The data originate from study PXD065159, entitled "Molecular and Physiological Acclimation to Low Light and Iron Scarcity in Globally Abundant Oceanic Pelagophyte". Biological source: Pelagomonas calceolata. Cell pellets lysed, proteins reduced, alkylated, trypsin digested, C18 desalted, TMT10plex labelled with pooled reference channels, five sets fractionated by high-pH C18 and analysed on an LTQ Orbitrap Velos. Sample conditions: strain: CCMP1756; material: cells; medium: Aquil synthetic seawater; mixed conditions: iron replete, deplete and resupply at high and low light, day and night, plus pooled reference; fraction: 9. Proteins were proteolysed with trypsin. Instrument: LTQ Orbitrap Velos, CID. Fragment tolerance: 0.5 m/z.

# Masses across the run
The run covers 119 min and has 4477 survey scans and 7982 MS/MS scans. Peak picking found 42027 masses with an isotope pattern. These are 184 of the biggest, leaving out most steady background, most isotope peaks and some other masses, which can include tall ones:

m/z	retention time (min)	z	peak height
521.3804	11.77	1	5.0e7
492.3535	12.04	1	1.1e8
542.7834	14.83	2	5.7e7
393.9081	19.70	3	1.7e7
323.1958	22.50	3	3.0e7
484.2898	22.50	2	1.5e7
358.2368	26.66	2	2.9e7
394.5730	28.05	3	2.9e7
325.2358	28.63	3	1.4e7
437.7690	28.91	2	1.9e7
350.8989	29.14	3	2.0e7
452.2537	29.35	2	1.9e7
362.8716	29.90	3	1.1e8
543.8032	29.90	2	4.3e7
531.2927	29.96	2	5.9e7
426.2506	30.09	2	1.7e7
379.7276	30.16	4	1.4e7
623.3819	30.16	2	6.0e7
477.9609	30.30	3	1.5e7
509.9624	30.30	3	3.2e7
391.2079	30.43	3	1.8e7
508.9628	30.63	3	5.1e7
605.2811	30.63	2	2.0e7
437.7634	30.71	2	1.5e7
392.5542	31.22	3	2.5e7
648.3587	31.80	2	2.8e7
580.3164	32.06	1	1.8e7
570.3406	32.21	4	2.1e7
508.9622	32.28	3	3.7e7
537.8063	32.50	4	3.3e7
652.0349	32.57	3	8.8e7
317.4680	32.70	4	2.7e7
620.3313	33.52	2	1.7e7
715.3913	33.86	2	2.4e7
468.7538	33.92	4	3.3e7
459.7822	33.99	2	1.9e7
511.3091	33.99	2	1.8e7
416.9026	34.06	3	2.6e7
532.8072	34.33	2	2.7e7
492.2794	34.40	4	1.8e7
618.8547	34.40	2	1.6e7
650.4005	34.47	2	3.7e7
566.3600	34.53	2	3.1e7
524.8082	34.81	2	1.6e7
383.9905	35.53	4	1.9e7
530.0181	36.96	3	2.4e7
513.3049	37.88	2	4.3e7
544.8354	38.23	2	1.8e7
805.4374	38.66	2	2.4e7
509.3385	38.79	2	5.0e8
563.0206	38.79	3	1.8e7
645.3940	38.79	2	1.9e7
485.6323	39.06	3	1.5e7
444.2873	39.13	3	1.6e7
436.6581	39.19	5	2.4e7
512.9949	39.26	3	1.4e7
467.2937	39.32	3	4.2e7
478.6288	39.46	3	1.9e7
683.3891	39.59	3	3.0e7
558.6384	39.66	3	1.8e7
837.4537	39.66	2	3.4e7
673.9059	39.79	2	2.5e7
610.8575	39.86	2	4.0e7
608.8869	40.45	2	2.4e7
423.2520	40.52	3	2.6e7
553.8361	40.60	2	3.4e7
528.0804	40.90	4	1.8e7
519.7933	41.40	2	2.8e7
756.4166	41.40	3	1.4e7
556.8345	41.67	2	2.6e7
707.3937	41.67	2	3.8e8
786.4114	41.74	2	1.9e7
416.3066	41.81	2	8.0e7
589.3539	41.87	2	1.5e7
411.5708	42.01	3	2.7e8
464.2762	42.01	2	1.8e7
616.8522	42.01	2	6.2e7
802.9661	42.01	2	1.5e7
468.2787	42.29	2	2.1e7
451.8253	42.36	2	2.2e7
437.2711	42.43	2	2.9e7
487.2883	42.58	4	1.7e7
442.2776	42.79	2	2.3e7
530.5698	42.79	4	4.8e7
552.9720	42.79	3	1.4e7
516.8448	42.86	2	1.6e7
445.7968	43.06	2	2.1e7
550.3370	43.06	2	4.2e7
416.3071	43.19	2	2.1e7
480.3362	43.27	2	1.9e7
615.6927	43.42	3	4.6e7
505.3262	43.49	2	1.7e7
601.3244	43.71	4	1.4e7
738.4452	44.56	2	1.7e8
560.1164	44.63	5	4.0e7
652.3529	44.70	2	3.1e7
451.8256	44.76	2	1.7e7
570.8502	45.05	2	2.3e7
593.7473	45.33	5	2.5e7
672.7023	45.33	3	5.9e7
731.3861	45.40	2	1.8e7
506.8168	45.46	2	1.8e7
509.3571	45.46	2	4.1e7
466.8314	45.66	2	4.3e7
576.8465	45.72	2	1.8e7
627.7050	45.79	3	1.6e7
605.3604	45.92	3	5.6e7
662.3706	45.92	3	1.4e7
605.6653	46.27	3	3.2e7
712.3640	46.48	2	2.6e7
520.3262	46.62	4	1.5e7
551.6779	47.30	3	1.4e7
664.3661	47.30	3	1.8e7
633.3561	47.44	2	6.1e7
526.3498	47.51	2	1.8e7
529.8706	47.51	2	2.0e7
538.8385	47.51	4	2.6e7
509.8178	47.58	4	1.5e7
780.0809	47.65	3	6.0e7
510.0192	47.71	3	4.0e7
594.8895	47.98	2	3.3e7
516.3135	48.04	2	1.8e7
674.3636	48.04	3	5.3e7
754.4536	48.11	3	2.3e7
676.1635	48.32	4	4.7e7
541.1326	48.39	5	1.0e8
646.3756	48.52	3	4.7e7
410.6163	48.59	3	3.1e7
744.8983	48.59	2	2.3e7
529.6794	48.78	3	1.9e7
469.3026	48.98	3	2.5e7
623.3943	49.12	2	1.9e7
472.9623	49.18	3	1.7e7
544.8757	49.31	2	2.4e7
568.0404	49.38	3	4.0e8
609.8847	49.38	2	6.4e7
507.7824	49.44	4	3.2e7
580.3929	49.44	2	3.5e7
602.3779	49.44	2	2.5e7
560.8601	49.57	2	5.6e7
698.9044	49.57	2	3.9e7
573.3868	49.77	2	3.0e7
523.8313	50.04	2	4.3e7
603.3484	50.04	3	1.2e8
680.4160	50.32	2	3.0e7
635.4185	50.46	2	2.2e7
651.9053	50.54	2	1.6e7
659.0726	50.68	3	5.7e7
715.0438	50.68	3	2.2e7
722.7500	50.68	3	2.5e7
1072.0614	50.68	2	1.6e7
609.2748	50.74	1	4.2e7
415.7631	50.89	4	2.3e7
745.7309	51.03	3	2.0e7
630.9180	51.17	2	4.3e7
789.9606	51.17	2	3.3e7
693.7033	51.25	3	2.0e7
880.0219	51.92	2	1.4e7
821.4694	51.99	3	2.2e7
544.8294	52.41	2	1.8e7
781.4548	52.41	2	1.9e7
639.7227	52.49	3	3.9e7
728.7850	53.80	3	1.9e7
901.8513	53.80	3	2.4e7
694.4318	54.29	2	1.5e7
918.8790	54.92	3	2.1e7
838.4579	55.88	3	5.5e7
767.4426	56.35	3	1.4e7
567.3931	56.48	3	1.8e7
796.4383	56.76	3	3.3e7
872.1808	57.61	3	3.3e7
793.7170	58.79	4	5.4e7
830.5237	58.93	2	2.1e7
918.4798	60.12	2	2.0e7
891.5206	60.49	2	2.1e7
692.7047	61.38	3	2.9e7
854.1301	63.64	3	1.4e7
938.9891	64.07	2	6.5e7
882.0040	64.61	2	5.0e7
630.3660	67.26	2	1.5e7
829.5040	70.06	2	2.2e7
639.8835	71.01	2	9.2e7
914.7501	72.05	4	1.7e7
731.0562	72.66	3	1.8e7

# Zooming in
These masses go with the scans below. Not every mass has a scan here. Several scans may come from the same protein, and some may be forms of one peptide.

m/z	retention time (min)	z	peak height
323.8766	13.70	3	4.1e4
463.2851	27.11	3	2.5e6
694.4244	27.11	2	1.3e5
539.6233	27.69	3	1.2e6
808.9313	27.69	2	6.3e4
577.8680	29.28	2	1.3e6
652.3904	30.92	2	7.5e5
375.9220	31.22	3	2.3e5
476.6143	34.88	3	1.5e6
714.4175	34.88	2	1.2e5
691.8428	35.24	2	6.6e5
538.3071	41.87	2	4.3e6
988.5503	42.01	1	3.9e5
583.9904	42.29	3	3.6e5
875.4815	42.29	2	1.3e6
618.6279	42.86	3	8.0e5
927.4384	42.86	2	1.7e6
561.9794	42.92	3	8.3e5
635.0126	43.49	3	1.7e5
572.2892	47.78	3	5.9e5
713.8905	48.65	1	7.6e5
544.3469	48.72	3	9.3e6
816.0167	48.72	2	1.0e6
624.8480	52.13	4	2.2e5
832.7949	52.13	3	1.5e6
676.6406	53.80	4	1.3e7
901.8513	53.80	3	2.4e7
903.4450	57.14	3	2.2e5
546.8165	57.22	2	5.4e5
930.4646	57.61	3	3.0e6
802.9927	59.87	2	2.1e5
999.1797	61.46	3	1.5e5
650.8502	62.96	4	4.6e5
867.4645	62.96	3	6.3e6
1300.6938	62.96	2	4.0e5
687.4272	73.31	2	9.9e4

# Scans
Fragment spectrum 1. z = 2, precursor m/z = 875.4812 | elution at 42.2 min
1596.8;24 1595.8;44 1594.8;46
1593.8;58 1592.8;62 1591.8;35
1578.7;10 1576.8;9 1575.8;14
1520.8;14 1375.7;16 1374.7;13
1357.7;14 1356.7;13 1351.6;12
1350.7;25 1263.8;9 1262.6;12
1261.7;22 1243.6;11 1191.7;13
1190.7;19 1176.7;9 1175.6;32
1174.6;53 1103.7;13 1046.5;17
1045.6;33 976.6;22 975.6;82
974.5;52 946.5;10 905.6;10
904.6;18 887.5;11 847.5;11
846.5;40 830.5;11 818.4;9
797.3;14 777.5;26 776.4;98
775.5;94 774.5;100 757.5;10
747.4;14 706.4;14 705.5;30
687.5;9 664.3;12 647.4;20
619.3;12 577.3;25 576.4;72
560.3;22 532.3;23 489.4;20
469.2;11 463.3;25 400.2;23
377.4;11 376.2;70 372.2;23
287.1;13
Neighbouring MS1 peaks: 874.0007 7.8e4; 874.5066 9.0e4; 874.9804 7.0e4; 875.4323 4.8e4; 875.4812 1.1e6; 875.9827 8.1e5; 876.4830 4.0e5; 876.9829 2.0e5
Annotation:
b1+ 287.1
a2+ 372.2
y1+ 376.2
y1+ isotope 377.4
b2+ 400.2
y2+ 489.4
a3+ 532.3
b3+ 560.3
y3+ 576.4
y3+ isotope 577.3
a4+ 619.3
b4+ 647.4
y4-H2O+ 687.5
y4+ 705.5
y4+ isotope 706.4
a5+ 747.4
b5-H2O+ 757.5
y5+ 776.4
y5+ isotope 777.5
a6+ 818.4
b6+ 846.5
b6+ isotope 847.5
y6-NH3+ 887.5
y6+ 904.6
y6+ isotope 905.6
a7+ 946.5
b7+ 974.5
y7+ 975.6
y7+ isotope 976.6
b8+ 1045.6
b8+ isotope 1046.5
y8+ 1103.7
b9+ 1174.6
b9+ isotope 1175.6
y9+ 1190.7
y9+ isotope 1191.7
b10-H2O+ 1243.6
b10+ 1261.7
b10+ isotope 1262.6
y10+ 1350.7
y10+ isotope 1351.6
b11-H2O+ 1356.7
b11-NH3+ 1357.7
b11+ 1374.7
Shortlist:
1. (+229.16)-GLC(+57.02)SQAQAESLK(+229.16)	99%
Protein: 40S ribosomal protein S3 (PCAL00307_LOCUS21787, A0A7S4EDU1)

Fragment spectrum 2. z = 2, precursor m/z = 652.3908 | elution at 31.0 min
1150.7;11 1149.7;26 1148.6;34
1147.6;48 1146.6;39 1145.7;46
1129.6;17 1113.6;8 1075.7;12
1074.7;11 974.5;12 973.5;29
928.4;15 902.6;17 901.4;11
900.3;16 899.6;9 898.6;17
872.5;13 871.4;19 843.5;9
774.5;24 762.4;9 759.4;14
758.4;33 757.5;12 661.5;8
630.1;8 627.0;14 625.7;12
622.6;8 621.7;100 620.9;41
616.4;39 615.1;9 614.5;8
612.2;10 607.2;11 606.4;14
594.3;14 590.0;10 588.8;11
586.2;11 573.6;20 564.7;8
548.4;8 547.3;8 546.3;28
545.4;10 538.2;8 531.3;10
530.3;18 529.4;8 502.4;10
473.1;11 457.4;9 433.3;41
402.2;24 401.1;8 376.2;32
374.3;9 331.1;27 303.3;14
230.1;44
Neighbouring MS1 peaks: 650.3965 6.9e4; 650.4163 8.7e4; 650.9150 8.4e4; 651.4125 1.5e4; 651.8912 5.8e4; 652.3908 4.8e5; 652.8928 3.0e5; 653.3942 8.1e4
Annotation:
a1+ 303.3
b1+ 331.1
y1+ 376.2
b2+ 402.2
y2+ 433.3
a3+ 502.4
b3+ 530.3
y3+ 546.3
y3+ isotope 547.3
b5+ 758.4
b5+ isotope 759.4
y5+ 774.5
a6+ 843.5
b6+ 871.4
b6+ isotope 872.5
y6+ 902.6
b7+ 928.4
y7+ 973.5
y7+ isotope 974.5
Shortlist:
1. (+229.16)-TAQNNLGK(+229.16)	99%
Protein: SART-1 protein (PCAL00307_LOCUS4367, A0A7S3ZNK8)

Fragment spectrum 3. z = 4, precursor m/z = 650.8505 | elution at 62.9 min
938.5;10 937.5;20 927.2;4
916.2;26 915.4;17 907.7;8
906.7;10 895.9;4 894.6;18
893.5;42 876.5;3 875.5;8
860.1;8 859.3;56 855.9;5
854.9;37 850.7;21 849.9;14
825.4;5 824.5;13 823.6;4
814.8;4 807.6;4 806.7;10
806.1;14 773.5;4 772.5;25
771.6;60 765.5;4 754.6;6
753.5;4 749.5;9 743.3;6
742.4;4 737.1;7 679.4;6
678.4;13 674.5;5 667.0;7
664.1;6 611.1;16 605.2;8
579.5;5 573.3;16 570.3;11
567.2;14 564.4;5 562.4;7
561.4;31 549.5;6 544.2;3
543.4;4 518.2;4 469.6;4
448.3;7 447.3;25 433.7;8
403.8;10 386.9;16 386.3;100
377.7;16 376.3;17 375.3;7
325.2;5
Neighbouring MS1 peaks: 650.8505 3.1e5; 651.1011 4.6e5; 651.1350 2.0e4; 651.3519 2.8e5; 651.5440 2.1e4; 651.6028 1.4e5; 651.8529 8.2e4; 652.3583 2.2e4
Annotation:
y1+ 376.3
y5++ 386.3
y2+ 447.3
y2+ isotope 448.3
y3-H2O+ 543.4
y3+ 561.4
y3+ isotope 562.4
b3+ 579.5
y4+ 674.5
b4+ 678.4
b4+ isotope 679.4
b5+ 749.5
y5+ 771.6
y5+ isotope 772.5
y12++ 806.1
b13++ 823.6
y13++ 854.9
b14++ 859.3
b7-H2O+ 875.5
b7-H2O+ isotope 876.5
b7+ 893.5
b7+ isotope 894.6
b15-H2O++ 906.7
b15++ 915.4
Shortlist:
1. (+229.16)-SFDVAGSPPEQWDAIPLNAK(+229.16)	99%
Protein: Plastid light harvesting protein (PECAL_1P15680, A0A8J2SB91)

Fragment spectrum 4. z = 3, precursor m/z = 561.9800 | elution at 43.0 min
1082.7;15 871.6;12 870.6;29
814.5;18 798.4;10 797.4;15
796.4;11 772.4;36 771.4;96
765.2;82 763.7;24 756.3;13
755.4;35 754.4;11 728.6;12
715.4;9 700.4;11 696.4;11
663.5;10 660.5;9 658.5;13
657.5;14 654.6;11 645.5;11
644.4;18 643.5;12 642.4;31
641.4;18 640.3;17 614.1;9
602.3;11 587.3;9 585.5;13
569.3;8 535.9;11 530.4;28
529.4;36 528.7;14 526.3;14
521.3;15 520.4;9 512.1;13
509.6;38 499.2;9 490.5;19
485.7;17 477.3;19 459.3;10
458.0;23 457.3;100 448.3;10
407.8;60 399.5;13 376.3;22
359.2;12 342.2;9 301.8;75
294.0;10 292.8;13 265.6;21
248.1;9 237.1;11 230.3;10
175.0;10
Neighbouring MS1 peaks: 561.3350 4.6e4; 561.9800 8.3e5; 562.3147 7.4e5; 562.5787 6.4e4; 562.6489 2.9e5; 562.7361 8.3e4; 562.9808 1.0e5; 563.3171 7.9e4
Annotation:
y5++ 301.8
b1+ or y6++ 359.2
y7++ 407.8
y8++ 457.3
b3+ 529.4
y5+ 602.3
y11++ 614.1
b4+ 642.4
b4+ isotope 643.5
y12++ 663.5
y6-NH3+ 700.4
b12++ 755.4
b5+ 771.4
b5+ isotope 772.4
y7-NH3+ 797.4
y7+ 814.5
b6+ 870.6
b6+ isotope 871.6
b8+ 1082.7
Shortlist:
1. (+229.16)-EVALEVPDEAARR	99%
Protein: AAA+ ATPase domain-containing protein (PCAL00307_LOCUS14147, A0A7S3ZZS0)

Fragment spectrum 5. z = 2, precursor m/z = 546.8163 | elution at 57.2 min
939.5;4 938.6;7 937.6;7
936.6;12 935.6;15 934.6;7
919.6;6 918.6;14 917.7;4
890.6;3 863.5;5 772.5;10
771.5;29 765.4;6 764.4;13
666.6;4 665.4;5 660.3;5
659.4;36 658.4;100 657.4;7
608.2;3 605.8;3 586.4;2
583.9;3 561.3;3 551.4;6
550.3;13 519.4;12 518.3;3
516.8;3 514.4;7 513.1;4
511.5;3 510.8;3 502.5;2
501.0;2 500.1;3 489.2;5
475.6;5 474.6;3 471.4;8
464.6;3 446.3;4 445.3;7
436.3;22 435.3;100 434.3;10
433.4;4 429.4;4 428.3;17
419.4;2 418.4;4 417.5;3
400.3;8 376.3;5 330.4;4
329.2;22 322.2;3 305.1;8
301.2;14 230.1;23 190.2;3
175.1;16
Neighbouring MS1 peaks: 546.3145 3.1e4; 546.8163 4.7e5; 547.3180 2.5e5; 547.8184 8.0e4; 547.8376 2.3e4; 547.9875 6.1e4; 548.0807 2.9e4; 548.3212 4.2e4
Annotation:
y1+ 175.1
a1+ 301.2
y2-NH3+ 305.1
y2+ 322.2
b1+ 329.2
a2+ 400.3
b2+ 428.3
b2+ isotope 429.4
y3+ 435.3
y3+ isotope 436.3
y4+ 550.3
y4+ isotope 551.4
b4+ 658.4
b4+ isotope 659.4
y5+ 665.4
y6+ 764.4
y6+ isotope 765.4
b5+ 771.5
b5+ isotope 772.5
b6+ 918.6
b6+ isotope 919.6
Shortlist:
1. (+229.16)-VVDDLFR	99%
Protein: phosphatidyl-N-methylethanolamine N-methyltransferase (PECAL_6P00560, A0A8J2SW32)

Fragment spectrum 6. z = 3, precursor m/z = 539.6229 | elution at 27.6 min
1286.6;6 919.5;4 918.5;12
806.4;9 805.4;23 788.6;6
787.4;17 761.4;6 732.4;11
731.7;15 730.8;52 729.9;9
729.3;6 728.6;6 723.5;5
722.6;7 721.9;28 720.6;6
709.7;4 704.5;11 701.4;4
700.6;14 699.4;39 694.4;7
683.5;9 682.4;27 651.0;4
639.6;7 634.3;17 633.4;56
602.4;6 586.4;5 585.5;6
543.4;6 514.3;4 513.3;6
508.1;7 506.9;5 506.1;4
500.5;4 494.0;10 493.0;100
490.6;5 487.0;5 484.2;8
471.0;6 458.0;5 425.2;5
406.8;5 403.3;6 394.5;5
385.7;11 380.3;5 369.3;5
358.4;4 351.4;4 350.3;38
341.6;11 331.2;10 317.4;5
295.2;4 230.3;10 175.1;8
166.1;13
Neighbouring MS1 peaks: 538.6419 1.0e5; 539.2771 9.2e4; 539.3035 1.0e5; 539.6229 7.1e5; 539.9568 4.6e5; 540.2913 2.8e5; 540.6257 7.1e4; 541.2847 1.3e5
Annotation:
y2++ 166.1
y1+ 175.1
y2+ 331.2
y6++ 350.3
b6++ 403.3
y7++ 406.8
y9++ 493.0
y4-H2O+ 513.3
y5+ 602.4
b4+ 633.4
b4+ isotope 634.3
y12++ 651.0
y6-NH3+ 682.4
y6-NH3+ isotope 683.5
y6+ 699.4
y6+ isotope 700.6
b12++ 721.9
b6-H2O+ 787.4
b6-H2O+ isotope 788.6
b6+ 805.4
b6+ isotope 806.4
b7+ 918.5
b7+ isotope 919.5
b11+ 1286.6
Shortlist:
1. (+229.16)-SSNDATLPAAERR	99%
Protein: Mitochondrial carrier protein (PECAL_3P27750, A0A8J2SSC2)

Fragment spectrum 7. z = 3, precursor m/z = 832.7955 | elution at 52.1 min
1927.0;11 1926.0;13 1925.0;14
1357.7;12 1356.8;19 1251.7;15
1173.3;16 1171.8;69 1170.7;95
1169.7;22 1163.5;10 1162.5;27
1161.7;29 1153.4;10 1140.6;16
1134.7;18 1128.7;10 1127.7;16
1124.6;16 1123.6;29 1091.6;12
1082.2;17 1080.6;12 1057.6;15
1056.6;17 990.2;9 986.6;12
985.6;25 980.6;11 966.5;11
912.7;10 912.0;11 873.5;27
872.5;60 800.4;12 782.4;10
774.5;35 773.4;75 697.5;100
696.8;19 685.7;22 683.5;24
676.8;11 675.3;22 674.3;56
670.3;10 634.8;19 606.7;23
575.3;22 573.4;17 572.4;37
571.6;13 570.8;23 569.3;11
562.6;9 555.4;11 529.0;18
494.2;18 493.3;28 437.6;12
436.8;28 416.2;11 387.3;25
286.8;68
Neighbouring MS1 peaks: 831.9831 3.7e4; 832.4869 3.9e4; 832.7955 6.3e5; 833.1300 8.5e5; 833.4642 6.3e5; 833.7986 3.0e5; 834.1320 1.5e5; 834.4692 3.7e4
Annotation:
y5++ 286.8
b6++ 387.3
b7++ 436.8
b8++ 493.3
b9++ 529.0
y5-NH3+ 555.4
y10++ 570.8
y5+ 572.4
y5+ isotope 573.4
b4+ 575.3
y12++ 634.8
y6-NH3+ 670.3
b5+ 674.3
b5+ isotope 675.3
y13++ 685.7
b6+ 773.4
b6+ isotope 774.5
y7-H2O+ 782.4
y7+ 800.4
b7+ 872.5
b7+ isotope 873.5
y18++ 912.0
b8+ 985.6
b8+ isotope 986.6
y20++ 990.2
b9+ 1056.6
y10-NH3+ 1123.6
y10-NH3+ isotope 1124.6
b10+ 1127.7
b10+ isotope 1128.7
y10+ 1140.6
b22++ 1161.7
y12-NH3+ 1251.7
b13+ 1356.8
b13+ isotope 1357.7
b18+ 1925.0
b18+ isotope 1926.0
Shortlist:
1. (+229.16)-SNSGVVVLAATGAPNELDAAVRR	99%
Protein: AAA+ ATPase domain-containing protein (PCAL00307_LOCUS14147, A0A7S3ZZS0)

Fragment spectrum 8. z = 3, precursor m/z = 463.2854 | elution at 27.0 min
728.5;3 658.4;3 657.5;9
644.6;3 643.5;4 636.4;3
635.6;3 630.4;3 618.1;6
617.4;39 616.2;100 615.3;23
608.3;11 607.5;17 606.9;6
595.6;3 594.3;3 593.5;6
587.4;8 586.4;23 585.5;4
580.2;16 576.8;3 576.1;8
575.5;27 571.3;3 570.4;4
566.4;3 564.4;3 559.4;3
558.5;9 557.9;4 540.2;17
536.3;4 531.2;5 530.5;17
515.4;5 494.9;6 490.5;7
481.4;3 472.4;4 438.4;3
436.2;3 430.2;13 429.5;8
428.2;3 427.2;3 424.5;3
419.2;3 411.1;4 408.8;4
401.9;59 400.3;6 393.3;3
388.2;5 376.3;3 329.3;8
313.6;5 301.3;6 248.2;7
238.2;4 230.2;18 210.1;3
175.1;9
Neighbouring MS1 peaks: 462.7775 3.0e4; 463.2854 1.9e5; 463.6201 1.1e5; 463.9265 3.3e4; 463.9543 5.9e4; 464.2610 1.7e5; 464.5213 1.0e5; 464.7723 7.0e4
Annotation:
y1+ 175.1
a1+ 301.3
b2+ 400.3
y5++ 401.9
y8++ 530.5
b4+ 586.4
b4+ isotope 587.4
b8++ 607.5
b5+ 657.5
b5+ isotope 658.4
b6+ 728.5
Shortlist:
1. (+229.16)-VAGEAAQK(+229.16)R	99%
Protein: Uncharacterized protein (PECAL_1P06980, A0A8J2S719)

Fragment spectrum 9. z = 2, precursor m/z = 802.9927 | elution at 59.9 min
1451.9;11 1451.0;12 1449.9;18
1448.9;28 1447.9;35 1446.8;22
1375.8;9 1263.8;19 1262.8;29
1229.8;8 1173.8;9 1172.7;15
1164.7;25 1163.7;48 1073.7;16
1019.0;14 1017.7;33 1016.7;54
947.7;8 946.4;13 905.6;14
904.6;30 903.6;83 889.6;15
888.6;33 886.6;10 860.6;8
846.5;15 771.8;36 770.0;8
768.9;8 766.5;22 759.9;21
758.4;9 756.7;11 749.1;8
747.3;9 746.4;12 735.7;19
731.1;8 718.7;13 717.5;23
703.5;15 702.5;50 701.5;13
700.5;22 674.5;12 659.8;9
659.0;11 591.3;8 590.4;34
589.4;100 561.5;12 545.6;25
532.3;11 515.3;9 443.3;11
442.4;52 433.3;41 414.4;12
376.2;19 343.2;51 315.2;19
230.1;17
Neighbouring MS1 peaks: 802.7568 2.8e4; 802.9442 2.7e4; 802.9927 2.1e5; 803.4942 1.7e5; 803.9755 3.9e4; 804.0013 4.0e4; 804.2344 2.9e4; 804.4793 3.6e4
Annotation:
a1+ 315.2
b1+ 343.2
y1+ 376.2
a2+ 414.4
y2+ 433.3
b2+ 442.4
b2+ isotope 443.3
y3-NH3+ 515.3
y3+ 532.3
a3+ 561.5
y4+ or b3+ 589.4
a4+ 674.5
y5-NH3+ 700.5
y5-NH3+ isotope 701.5
b4+ 702.5
b4+ isotope 703.5
y5+ 717.5
y5+ isotope 718.7
y6+ 846.5
a6+ 860.6
b6+ 888.6
b6+ isotope 889.6
y7+ 903.6
y7+ isotope 904.6
y8+ 1016.7
y8+ isotope 1017.7
b8+ 1073.7
y9+ 1163.7
y9+ isotope 1164.7
b9+ 1172.7
b9+ isotope 1173.8
b10+ 1229.8
y10+ 1262.8
y10+ isotope 1263.8
Shortlist:
1. (+229.16)-LVFLGEQGVGK(+229.16)	99%
Protein: Uncharacterized protein (PCAL00307_LOCUS14026, A0A7S3ZYW7)

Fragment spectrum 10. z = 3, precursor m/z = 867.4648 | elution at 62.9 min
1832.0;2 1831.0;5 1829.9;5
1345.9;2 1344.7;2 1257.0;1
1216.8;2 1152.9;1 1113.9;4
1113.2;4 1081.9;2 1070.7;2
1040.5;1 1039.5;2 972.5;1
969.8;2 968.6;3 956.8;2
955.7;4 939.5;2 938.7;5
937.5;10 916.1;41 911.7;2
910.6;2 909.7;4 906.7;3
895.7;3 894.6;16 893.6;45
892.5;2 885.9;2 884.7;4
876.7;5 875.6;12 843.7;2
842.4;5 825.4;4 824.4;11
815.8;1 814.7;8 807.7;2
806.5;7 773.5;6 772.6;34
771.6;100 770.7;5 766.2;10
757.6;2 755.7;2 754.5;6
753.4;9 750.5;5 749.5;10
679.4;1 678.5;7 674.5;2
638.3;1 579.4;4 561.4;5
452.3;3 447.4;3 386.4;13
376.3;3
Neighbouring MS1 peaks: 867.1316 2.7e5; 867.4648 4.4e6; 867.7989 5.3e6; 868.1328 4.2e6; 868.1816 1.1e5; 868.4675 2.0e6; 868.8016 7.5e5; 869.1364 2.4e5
Same neutral mass as scan 3, in a different charge state and at about the same time. Shared peaks include that scan's b3+, b4+, b5+, b7+, y1+, y2+, y5+ and y5++.
Annotation:
y1+ 376.3
y5++ 386.4
y2+ 447.4
b3+ 579.4
b4+ 678.5
b4+ isotope 679.4
b5+ 749.5
b5+ isotope 750.5
y5-H2O+ 753.4
b12++ 766.2
y5+ 771.6
y5+ isotope 772.6
b6+ 806.5
b6+ isotope 807.7
b7-H2O+ 875.6
b7-H2O+ isotope 876.7
y6+ 884.7
y6+ isotope 885.9
b7+ 893.6
b7+ isotope 894.6
b15-H2O++ 906.7
y7+ 955.7
y7+ isotope 956.8
y8+ 1070.7
b19++ 1113.2
b10+ 1216.8
b11+ 1344.7
b11+ isotope 1345.9
b15+ 1829.9
b15+ isotope 1831.0
Shortlist:
1. (+229.16)-SFDVAGSPPEQWDAIPLNAK(+229.16)	99%
Protein: Plastid light harvesting protein (PECAL_1P15680, A0A8J2SB91)

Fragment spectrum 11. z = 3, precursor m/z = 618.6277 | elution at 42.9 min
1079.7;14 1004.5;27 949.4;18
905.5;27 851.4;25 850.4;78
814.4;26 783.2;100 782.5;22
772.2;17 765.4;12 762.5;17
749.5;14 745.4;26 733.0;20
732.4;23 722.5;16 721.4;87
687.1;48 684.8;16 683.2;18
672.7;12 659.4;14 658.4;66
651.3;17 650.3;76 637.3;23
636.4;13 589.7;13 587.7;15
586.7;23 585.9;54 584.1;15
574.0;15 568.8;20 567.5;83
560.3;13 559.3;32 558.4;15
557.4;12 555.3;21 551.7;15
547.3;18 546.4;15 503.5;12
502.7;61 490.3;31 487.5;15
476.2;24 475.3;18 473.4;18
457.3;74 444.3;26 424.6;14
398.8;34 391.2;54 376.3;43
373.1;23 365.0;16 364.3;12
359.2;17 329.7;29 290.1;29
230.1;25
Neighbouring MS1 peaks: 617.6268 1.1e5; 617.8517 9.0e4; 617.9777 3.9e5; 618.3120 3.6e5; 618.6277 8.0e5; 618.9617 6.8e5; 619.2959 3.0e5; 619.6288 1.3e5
Annotation:
y2+ 290.1
y3+ 391.2
y8++ 475.3
y4+ 490.3
b7++ 502.7
y9++ 555.3
b8-H2O++ 558.4
b3+ 559.3
b3+ isotope 560.3
b8++ 567.5
y5+ 650.3
y5+ isotope 651.3
b4+ 658.4
b4+ isotope 659.4
b10++ 683.2
y6+ 721.4
y6+ isotope 722.5
b11++ 732.4
b5+ 745.4
b12++ 783.2
y7+ 850.4
y7+ isotope 851.4
b6+ 905.5
y8+ 949.4
b7+ 1004.5
Shortlist:
1. (+229.16)-NSQVSC(+57.02)VEAC(+57.02)VTDR	99%
Protein: Uncharacterized protein (PECAL_2P08440, A0A8J2SAM9)

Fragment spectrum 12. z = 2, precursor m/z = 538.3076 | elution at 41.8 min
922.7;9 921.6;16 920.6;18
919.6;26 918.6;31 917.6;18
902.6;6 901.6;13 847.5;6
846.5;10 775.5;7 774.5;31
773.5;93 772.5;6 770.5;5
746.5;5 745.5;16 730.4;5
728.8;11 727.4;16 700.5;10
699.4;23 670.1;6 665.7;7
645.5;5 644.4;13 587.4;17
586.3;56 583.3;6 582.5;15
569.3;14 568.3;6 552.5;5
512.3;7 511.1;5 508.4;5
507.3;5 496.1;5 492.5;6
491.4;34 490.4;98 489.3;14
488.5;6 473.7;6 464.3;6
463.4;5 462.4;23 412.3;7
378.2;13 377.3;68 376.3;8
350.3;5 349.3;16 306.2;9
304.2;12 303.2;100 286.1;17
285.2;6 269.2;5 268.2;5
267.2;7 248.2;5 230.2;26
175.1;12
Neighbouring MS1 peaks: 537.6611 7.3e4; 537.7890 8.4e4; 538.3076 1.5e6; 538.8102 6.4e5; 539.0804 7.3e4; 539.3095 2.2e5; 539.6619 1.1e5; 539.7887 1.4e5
Annotation:
y1+ 175.1
y2-NH3+ 286.1
y2+ 303.2
a1+ 349.3
b1+ 377.3
b1+ isotope 378.2
a2+ 462.4
y4+ 489.3
b2+ 490.4
b2+ isotope 491.4
y5-H2O+ 568.3
y5-NH3+ or b3-H2O+ 569.3
y5+ 586.3
b4+ 644.4
b4+ isotope 645.5
y6+ 699.4
y6+ isotope 700.5
a5+ 745.5
b5+ 773.5
b5+ isotope 774.5
b6+ 901.6
b6+ isotope 902.6
Shortlist:
1. (+229.16)-FIPGEQR	99%
Protein: Uncharacterized protein (PECAL_5P10810, A0A8J2SXE7)

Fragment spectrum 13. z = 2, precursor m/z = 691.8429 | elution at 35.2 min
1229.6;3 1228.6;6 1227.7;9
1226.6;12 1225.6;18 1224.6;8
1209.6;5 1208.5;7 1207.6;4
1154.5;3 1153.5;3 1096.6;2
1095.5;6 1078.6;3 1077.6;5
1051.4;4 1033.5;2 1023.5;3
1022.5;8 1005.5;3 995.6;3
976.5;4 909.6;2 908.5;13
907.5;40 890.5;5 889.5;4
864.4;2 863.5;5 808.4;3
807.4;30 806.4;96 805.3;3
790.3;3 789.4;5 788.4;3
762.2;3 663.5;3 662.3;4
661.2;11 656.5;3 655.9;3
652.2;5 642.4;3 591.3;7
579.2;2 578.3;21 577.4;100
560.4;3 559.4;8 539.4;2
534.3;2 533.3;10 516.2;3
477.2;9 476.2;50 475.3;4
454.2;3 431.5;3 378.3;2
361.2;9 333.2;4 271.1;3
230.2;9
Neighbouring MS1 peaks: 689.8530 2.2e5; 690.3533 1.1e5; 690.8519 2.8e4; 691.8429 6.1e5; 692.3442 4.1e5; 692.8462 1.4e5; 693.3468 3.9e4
Annotation:
y2-NH3+ 271.1
a1+ 333.2
b1+ 361.2
b2+ or y4+ 476.2
b3-H2O+ or y5-H2O+ 559.4
y5+ 577.4
y5+ isotope 578.3
y7+ 806.4
y7+ isotope 807.4
y8+ 907.5
y8+ isotope 908.5
b7-H2O+ 976.5
y9-NH3+ 1005.5
y9+ 1022.5
y9+ isotope 1023.5
b8-H2O+ 1077.6
b8+ 1095.5
b8+ isotope 1096.6
b9+ 1208.5
b9+ isotope 1209.6
Shortlist:
1. (+229.16)-MDTNDTSTLR	99%
Protein: SART-1 protein (PCAL00307_LOCUS4367, A0A7S3ZNK8)

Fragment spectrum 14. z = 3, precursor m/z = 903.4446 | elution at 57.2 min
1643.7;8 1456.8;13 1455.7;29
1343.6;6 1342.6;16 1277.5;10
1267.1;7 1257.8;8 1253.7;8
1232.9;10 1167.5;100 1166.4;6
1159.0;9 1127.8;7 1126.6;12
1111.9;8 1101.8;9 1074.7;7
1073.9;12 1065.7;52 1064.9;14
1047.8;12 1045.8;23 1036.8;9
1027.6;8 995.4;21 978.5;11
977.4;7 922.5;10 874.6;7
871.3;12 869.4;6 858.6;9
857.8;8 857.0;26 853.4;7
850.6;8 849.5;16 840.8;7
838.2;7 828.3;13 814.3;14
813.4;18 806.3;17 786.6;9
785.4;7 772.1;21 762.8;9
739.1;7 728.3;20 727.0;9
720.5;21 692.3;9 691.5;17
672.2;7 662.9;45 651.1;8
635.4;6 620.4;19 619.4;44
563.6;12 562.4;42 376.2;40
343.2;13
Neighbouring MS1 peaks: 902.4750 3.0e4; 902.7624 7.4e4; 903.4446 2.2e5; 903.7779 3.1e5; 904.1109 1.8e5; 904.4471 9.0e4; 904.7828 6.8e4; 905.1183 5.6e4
Annotation:
b1+ 343.2
y1+ 376.2
y2+ 562.4
y3+ 619.4
y3+ isotope 620.4
b10-H2O++ 662.9
y4+ 720.5
b11++ 728.3
b12-H2O++ 762.8
b12++ 772.1
b5+ 785.4
b13-H2O++ 813.4
y5+ 849.5
y5+ isotope 850.6
y6+ 978.5
b16++ 995.4
b17++ 1045.8
b18-H2O++ 1064.9
y7+ 1065.7
b18++ 1073.9
b8+ 1126.6
b19++ 1167.5
y9+ 1253.7
b10+ 1342.6
b10+ isotope 1343.6
b11+ 1455.7
b11+ isotope 1456.8
b13+ 1643.7
Shortlist:
1. (+229.16)-LPTDEDPESEISTSEETGWK(+229.16)	99%
Protein: Transmembrane 9 superfamily member (PECAL_1P15000, A0A8J2SB64)

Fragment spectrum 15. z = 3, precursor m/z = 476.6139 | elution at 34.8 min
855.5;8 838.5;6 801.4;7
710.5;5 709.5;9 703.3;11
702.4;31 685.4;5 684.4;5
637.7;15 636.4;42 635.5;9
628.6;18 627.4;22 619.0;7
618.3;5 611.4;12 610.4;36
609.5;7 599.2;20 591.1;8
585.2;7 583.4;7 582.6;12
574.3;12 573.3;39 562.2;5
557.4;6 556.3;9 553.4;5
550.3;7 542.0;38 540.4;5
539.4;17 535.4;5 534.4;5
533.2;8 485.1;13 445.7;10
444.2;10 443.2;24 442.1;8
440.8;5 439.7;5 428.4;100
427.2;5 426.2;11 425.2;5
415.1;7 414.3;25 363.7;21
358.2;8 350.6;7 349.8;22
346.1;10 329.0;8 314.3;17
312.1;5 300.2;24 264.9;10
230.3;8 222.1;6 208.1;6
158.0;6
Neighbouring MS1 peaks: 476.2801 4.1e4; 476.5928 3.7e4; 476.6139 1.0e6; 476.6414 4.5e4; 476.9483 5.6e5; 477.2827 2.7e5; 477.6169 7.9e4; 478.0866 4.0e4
Annotation:
y1-NH3+ 158.0
b4++ 314.3
y3+ 346.1
a1+ 358.2
b5++ 363.7
b2-NH3+ 426.2
b6++ 428.4
y4-NH3+ or b2+ 443.2
b7++ 485.1
b3-NH3+ 539.4
b3-NH3+ isotope 540.4
b8++ 542.0
b3+ or y5-NH3+ 556.3
y5+ 573.3
y5+ isotope 574.3
b4-NH3+ 610.4
b4-NH3+ isotope 611.4
b4+ or b10++ 627.4
y6-H2O+ 684.4
y6+ 702.4
y6+ isotope 703.3
b5-NH3+ 709.5
b5-NH3+ isotope 710.5
y7+ 801.4
b6+ 855.5
Shortlist:
1. (+229.16)-RGLAVEINNGR	99%
Protein: Plastid light harvesting protein (PECAL_1P15680, A0A8J2SB91)

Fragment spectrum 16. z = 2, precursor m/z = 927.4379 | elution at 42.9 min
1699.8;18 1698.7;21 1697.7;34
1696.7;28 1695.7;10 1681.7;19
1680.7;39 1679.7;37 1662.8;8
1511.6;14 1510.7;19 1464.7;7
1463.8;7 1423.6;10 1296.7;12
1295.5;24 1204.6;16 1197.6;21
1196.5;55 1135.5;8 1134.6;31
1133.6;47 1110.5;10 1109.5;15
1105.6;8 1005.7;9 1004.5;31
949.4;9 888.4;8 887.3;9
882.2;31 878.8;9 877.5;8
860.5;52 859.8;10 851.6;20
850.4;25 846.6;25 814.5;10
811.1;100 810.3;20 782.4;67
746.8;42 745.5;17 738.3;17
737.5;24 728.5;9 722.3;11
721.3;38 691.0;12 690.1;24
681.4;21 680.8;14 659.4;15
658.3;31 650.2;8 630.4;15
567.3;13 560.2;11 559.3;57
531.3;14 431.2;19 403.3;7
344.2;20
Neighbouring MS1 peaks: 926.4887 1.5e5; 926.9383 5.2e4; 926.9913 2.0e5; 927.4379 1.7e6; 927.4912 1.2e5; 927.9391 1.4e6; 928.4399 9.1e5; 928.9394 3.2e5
Same neutral mass as scan 11, in a different charge state and at about the same time. Shared peaks include scan 11's b3+, b4+, b5+, b7+, y5+, y6+, y7+ and y8+.
Annotation:
b1+ 344.2
a2+ 403.3
b2+ 431.2
a3+ 531.3
b3+ 559.3
b3+ isotope 560.2
a4+ 630.4
y5+ 650.2
b4+ 658.3
b4+ isotope 659.4
y6+ 721.3
y6+ isotope 722.3
b5-NH3+ 728.5
b5+ 745.5
y13-H2O++ 746.8
y7+ 850.4
a6+ 877.5
b6-H2O+ 887.3
y8+ 949.4
b7+ 1004.5
b7+ isotope 1005.7
a8+ 1105.6
y9+ 1109.5
y9+ isotope 1110.5
b8+ 1133.6
b8+ isotope 1134.6
y10+ 1196.5
y10+ isotope 1197.6
b9+ 1204.6
y11+ 1295.5
y11+ isotope 1296.7
y12+ 1423.6
b11+ 1463.8
b11+ isotope 1464.7
y13+ 1510.7
y13+ isotope 1511.6
b13-NH3+ 1662.8
b13+ 1679.7
b13+ isotope 1680.7
Shortlist:
1. (+229.16)-NSQVSC(+57.02)VEAC(+57.02)VTDR	99%
Protein: Uncharacterized protein (PECAL_2P08440, A0A8J2SAM9)

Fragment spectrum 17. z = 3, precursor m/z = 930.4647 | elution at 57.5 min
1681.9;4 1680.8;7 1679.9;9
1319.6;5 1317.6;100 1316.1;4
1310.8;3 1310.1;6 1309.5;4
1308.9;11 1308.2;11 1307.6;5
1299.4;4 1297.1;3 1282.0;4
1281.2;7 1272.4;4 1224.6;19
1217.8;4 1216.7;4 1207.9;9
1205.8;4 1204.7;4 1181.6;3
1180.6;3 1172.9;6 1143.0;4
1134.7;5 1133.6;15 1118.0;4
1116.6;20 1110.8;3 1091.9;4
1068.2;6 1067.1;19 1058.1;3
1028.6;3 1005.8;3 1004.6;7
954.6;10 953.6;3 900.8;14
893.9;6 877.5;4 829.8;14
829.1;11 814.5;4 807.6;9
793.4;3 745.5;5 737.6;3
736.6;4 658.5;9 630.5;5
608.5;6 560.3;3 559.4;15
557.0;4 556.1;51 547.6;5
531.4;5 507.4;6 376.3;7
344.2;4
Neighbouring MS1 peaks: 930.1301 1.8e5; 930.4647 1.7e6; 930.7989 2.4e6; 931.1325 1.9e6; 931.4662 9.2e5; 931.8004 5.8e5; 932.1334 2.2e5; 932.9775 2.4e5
Against scan 11, this peptide measures about 935.51 Da heavier. The peaks in common include scan 11's b3+, b4+, b5+ and b7+.
Annotation:
b1+ 344.2
y1+ 376.3
y2+ 507.4
a3+ 531.4
y7++ 556.1
b3+ 559.4
b3+ isotope 560.3
y3+ 608.5
b4+ 658.5
y4+ 736.6
b5+ 745.5
y5+ 807.6
y12++ 829.1
a6+ 877.5
y6+ 954.6
b7+ 1004.6
b7+ isotope 1005.8
y7+ 1110.8
b8+ 1133.6
b8+ isotope 1134.7
b9+ 1204.7
b19++ 1207.9
y9-H2O+ 1308.9
b13+ 1679.9
b13+ isotope 1680.8
Shortlist:
1. (+229.16)-NSQVSC(+57.02)VEAC(+57.02)VTDRFAQTMK(+229.16)	99%
Protein: Uncharacterized protein (PECAL_2P08440, A0A8J2SAM9)

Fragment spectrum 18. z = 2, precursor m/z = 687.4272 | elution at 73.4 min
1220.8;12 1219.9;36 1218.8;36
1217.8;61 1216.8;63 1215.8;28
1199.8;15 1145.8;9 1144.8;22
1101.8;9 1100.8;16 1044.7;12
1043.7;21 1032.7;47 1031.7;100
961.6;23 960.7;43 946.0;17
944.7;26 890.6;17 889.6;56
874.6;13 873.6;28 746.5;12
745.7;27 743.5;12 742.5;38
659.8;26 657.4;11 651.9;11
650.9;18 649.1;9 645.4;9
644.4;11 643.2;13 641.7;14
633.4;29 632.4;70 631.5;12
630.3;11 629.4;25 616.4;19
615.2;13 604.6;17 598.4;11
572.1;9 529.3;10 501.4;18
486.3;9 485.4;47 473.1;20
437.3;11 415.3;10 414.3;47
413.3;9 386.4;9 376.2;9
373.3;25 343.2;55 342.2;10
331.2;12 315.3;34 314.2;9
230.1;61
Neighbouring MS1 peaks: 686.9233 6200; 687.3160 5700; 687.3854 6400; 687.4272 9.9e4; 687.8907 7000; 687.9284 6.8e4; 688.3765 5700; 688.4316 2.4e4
Annotation:
y3-NH3+ 314.2
a1+ or y6++ 315.3
y3+ 331.2
b1+ 343.2
a2+ 386.4
y4-NH3+ 413.3
b2+ 414.3
b2+ isotope 415.3
b3+ 485.4
b3+ isotope 486.3
y5+ 501.4
y6+ 629.4
y6+ isotope 630.3
b4+ 632.4
b4+ isotope 633.4
y7+ 742.5
y7+ isotope 743.5
b5+ 745.7
b5+ isotope 746.5
b6+ 873.6
b6+ isotope 874.6
y8+ 889.6
y8+ isotope 890.6
b7+ 944.7
y9+ 960.7
y9+ isotope 961.6
y10+ 1031.7
y10+ isotope 1032.7
b8+ 1043.7
b8+ isotope 1044.7
b9+ 1100.8
b9+ isotope 1101.8
b10+ 1199.8
Shortlist:
1. (+229.16)-LAAFLQAVGVR	99%
Protein: EF-hand domain-containing protein (PECAL_3P27120, A0A8J2SIH8)

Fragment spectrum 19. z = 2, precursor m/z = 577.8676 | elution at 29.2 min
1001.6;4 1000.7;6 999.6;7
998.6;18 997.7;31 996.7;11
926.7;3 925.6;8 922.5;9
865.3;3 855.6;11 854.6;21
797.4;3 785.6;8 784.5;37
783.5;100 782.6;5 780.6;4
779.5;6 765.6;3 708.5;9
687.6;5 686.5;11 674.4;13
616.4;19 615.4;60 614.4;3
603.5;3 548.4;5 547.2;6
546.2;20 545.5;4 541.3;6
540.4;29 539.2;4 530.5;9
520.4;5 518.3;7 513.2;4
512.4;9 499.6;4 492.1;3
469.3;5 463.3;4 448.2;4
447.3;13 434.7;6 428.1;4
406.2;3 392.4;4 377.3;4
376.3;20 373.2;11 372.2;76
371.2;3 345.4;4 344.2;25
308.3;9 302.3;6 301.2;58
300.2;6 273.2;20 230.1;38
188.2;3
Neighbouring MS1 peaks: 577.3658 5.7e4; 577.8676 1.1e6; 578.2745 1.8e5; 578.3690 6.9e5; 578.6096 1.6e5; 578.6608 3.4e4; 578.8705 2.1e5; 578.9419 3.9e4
Annotation:
a1+ 273.2
b1+ 301.2
y4++ 308.3
a2+ 344.2
b2+ 372.2
b2+ isotope 373.2
y1+ 376.3
y1+ isotope 377.3
y6++ 392.4
y2+ 447.3
y2+ isotope 448.2
b3+ 469.3
y3+ 518.3
b4+ 540.4
b4+ isotope 541.3
y4+ 615.4
y4+ isotope 616.4
y5+ 686.5
y5+ isotope 687.6
b6+ 708.5
b7+ 779.5
y6+ 783.5
y6+ isotope 784.5
y7+ 854.6
y7+ isotope 855.6
Shortlist:
1. (+229.16)-AAPAPAAK(+229.16)	99%
Protein: C3H1-type domain-containing protein (PCAL00307_LOCUS4243, A0A7S3ZNQ5)

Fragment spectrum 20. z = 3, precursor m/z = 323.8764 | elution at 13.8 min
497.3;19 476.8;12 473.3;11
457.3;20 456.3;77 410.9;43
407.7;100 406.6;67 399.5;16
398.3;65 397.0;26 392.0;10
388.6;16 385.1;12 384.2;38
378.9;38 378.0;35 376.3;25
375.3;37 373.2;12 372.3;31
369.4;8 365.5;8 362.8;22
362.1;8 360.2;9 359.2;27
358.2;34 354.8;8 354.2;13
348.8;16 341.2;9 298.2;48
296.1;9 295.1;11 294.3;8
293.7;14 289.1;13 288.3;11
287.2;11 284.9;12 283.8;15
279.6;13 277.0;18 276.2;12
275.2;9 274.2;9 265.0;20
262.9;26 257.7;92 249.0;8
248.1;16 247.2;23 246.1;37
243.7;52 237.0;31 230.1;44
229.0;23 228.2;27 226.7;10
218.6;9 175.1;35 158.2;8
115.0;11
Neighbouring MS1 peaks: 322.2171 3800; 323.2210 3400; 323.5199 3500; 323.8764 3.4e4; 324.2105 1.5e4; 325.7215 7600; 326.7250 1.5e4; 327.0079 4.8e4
Annotation:
y1+ 175.1
y2+ 246.1
b3++ 257.7
b1+ 287.2
b2+ 358.2
y3+ 359.2
y3+ isotope 360.2
b5++ 362.8
b6++ 398.3
y4+ 456.3
y4+ isotope 457.3
Shortlist:
1. (+229.16)-GARPLAR	90%
Protein: Pyruvate kinase (PECAL_5P20140, A0A8J2SVT4)

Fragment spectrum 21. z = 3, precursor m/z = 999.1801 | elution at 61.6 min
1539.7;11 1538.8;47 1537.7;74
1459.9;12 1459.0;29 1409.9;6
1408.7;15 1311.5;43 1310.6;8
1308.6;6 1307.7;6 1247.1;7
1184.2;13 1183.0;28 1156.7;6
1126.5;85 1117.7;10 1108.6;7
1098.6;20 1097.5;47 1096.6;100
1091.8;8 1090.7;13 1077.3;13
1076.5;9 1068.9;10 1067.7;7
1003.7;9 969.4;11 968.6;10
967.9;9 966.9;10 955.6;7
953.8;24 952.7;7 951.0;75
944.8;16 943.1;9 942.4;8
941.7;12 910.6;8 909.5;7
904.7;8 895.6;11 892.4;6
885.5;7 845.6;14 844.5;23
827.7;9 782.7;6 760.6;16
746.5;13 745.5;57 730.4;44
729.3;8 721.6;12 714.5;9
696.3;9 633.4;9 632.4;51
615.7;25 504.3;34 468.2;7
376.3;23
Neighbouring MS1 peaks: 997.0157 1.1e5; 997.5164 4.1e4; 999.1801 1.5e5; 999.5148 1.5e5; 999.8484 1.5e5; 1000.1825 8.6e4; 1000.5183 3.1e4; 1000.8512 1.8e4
Annotation:
y1+ 376.3
y2+ 504.3
y3+ 632.4
y3+ isotope 633.4
y11++ 730.4
y4+ 745.5
y4+ isotope 746.5
b12-H2O++ 760.6
y5-NH3+ 827.7
y5+ 844.5
y5+ isotope 845.6
y15-H2O++ 941.7
y15++ 951.0
b16++ 953.8
b7+ 968.6
b18-H2O++ 1067.7
b18++ 1076.5
y7+ 1090.7
y7+ isotope 1091.8
b8+ 1096.6
b8+ isotope 1097.5
b20++ 1183.0
b10+ 1307.7
b10+ isotope 1308.6
b22++ or y22++ 1310.6
b11+ 1408.7
b11+ isotope 1409.9
y11+ 1459.0
y11+ isotope 1459.9
b12+ 1537.7
b12+ isotope 1538.8
Shortlist:
1. (+229.16)-FSGM(+15.99)GNEQPNTEPGDVVFVLQQK(+229.16)	99%
Protein: J domain-containing protein (PECAL_4P14430, A0A8J2SVN3)

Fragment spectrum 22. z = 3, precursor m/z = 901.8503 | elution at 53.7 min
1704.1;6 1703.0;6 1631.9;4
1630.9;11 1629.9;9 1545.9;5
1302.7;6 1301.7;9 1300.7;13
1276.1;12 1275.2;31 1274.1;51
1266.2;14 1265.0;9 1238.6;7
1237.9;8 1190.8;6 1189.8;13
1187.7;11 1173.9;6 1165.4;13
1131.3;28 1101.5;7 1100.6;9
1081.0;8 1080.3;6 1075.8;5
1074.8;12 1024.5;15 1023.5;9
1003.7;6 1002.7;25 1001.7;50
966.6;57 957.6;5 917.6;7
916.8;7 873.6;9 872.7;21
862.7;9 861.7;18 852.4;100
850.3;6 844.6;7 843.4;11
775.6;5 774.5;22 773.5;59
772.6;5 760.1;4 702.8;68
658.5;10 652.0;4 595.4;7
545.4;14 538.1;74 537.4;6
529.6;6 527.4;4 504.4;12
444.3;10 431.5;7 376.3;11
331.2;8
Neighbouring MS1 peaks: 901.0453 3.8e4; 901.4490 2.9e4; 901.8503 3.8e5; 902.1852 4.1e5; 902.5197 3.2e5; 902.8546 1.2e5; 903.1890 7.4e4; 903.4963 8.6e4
Annotation:
b1+ 331.2
y1+ 376.3
y3++ 431.5
b2+ 444.3
y2+ 504.4
b3-H2O+ 527.4
y5++ 538.1
b3+ 545.4
y6++ 595.4
y7++ 652.0
b4+ 658.5
y8++ 702.8
y9++ 760.1
b5+ 773.5
b5+ isotope 774.5
y11++ 852.4
y3+ 861.7
y3+ isotope 862.7
b6+ or b14++ 872.7
y12++ 916.8
b7+ 1001.7
b7+ isotope 1002.7
y14++ 1023.5
y5+ 1074.8
y5+ isotope 1075.8
y15++ 1080.3
b16++ 1100.6
y17++ 1187.7
y6+ 1189.8
y6+ isotope 1190.8
b10+ 1300.7
b10+ isotope 1301.7
b13+ 1629.9
b13+ isotope 1630.9
y11+ 1703.0
y11+ isotope 1704.1
Shortlist:
1. (+229.16)-TITLDVEPSDTIDNVK(+229.16)QK(+229.16)	99%
Protein: Ubiquitin-like domain-containing protein (PECAL_6P19210, A0A8J2T3N9)

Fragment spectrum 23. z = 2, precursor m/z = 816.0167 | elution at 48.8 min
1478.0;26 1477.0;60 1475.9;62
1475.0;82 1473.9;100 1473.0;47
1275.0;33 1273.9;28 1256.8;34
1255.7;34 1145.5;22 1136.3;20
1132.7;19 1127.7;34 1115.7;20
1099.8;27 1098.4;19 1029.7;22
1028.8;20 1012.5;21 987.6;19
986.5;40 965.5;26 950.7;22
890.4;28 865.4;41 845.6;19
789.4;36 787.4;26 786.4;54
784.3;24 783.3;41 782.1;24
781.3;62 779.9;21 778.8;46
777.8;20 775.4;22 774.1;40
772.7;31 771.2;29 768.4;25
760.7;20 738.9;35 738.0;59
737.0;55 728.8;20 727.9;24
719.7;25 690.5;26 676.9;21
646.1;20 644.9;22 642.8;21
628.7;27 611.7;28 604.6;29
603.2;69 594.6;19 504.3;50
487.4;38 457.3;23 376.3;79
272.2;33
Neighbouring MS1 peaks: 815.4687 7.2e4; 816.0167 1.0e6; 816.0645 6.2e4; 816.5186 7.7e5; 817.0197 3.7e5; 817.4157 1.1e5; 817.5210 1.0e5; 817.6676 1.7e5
Annotation:
y1+ 376.3
y2+ 504.3
y9++ 644.9
y5+ 789.4
y8-NH3+ 1115.7
b8+ 1127.7
y8+ 1132.7
b9+ 1255.7
b9+ isotope 1256.8
Shortlist:
1. (+229.16)-IRELTSVVQK(+229.16)	99%
Protein: 40S ribosomal protein S3 (PCAL00307_LOCUS21787, A0A7S4EDU1)

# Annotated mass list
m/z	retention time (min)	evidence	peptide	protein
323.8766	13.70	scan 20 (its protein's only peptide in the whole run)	(+229.16)-GARPLAR	Pyruvate kinase (A0A8J2SVT4) (rests on one peptide)
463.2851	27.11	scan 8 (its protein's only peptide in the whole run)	(+229.16)-VAGEAAQK(+229.16)R	Uncharacterized protein (A0A8J2S719) (rests on one peptide)
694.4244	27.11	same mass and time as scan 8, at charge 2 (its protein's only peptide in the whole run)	(+229.16)-VAGEAAQK(+229.16)R	Uncharacterized protein (A0A8J2S719) (rests on one peptide)
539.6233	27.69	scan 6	(+229.16)-SSNDATLPAAERR	Mitochondrial carrier protein (A0A8J2SSC2)
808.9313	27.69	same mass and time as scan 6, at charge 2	(+229.16)-SSNDATLPAAERR	Mitochondrial carrier protein (A0A8J2SSC2)
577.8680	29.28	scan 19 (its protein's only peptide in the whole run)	(+229.16)-AAPAPAAK(+229.16)	C3H1-type domain-containing protein (A0A7S3ZNQ5) (rests on one peptide)
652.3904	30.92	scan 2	(+229.16)-TAQNNLGK(+229.16)	SART-1 protein (A0A7S3ZNK8)
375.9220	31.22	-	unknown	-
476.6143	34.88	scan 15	(+229.16)-RGLAVEINNGR	Plastid light harvesting protein (A0A8J2SB91)
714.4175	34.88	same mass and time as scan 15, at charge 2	(+229.16)-RGLAVEINNGR	Plastid light harvesting protein (A0A8J2SB91)
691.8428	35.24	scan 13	(+229.16)-MDTNDTSTLR	SART-1 protein (A0A7S3ZNK8)
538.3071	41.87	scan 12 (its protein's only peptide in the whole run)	(+229.16)-FIPGEQR	Uncharacterized protein (A0A8J2SXE7) (rests on one peptide)
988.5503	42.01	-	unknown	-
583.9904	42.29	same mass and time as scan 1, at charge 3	(+229.16)-GLC(+57.02)SQAQAESLK(+229.16)	40S ribosomal protein S3 (A0A7S4EDU1)
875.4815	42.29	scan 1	(+229.16)-GLC(+57.02)SQAQAESLK(+229.16)	40S ribosomal protein S3 (A0A7S4EDU1)
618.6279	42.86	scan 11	(+229.16)-NSQVSC(+57.02)VEAC(+57.02)VTDR	Uncharacterized protein (A0A8J2SAM9)
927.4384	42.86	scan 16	(+229.16)-NSQVSC(+57.02)VEAC(+57.02)VTDR	Uncharacterized protein (A0A8J2SAM9)
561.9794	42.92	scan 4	(+229.16)-EVALEVPDEAARR	AAA+ ATPase domain-containing protein (A0A7S3ZZS0)
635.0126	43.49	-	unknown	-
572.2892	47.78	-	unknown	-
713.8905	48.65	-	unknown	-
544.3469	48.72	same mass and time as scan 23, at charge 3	(+229.16)-IRELTSVVQK(+229.16)	40S ribosomal protein S3 (A0A7S4EDU1)
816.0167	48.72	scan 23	(+229.16)-IRELTSVVQK(+229.16)	40S ribosomal protein S3 (A0A7S4EDU1)
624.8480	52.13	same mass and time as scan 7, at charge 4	(+229.16)-SNSGVVVLAATGAPNELDAAVRR	AAA+ ATPase domain-containing protein (A0A7S3ZZS0)
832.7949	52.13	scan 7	(+229.16)-SNSGVVVLAATGAPNELDAAVRR	AAA+ ATPase domain-containing protein (A0A7S3ZZS0)
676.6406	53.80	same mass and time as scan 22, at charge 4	(+229.16)-TITLDVEPSDTIDNVK(+229.16)QK(+229.16)	Ubiquitin-like domain-containing protein (A0A8J2T3N9)
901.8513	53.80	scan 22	(+229.16)-TITLDVEPSDTIDNVK(+229.16)QK(+229.16)	Ubiquitin-like domain-containing protein (A0A8J2T3N9)
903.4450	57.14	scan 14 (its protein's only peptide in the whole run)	(+229.16)-LPTDEDPESEISTSEETGWK(+229.16)	Transmembrane 9 superfamily member (A0A8J2SB64) (rests on one peptide)
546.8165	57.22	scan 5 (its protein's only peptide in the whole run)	(+229.16)-VVDDLFR	phosphatidyl-N-methylethanolamine N-methyltransferase (A0A8J2SW32) (rests on one peptide)
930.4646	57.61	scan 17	(+229.16)-NSQVSC(+57.02)VEAC(+57.02)VTDRFAQTMK(+229.16)	Uncharacterized protein (A0A8J2SAM9)
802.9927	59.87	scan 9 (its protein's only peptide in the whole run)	(+229.16)-LVFLGEQGVGK(+229.16)	Uncharacterized protein (A0A7S3ZYW7) (rests on one peptide)
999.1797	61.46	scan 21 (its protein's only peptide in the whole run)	(+229.16)-FSGM(+15.99)GNEQPNTEPGDVVFVLQQK(+229.16)	J domain-containing protein (A0A8J2SVN3) (rests on one peptide)
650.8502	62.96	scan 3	(+229.16)-SFDVAGSPPEQWDAIPLNAK(+229.16)	Plastid light harvesting protein (A0A8J2SB91)
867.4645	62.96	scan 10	(+229.16)-SFDVAGSPPEQWDAIPLNAK(+229.16)	Plastid light harvesting protein (A0A8J2SB91)
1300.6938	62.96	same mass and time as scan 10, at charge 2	(+229.16)-SFDVAGSPPEQWDAIPLNAK(+229.16)	Plastid light harvesting protein (A0A8J2SB91)
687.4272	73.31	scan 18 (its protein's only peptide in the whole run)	(+229.16)-LAAFLQAVGVR	EF-hand domain-containing protein (A0A8J2SIH8) (rests on one peptide)

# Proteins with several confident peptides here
- Scans 1 and 23: 2 peptides of 40S ribosomal protein S3 (PCAL00307_LOCUS21787, A0A7S4EDU1). These scans cover residues 65-74 and 94-105 of its 238 residues.
- Scans 2 and 13: 2 peptides of SART-1 protein (PCAL00307_LOCUS4367, A0A7S3ZNK8). These scans cover residues 322-331 and 420-427 of its 750 residues.
- Scans 3, 10 and 15: 2 peptides of Plastid light harvesting protein (PECAL_1P15680, A0A8J2SB91). These scans cover residues 108-127 and 219-229 of its 273 residues.
- Scans 4 and 7: 2 peptides of AAA+ ATPase domain-containing protein (PCAL00307_LOCUS14147, A0A7S3ZZS0). These scans cover residues 423-445 and 452-464 of its 892 residues.
- Scans 11, 16 and 17: 2 peptides of Uncharacterized protein (PECAL_2P08440, A0A8J2SAM9). These scans cover residues 187-206 of its 274 residues.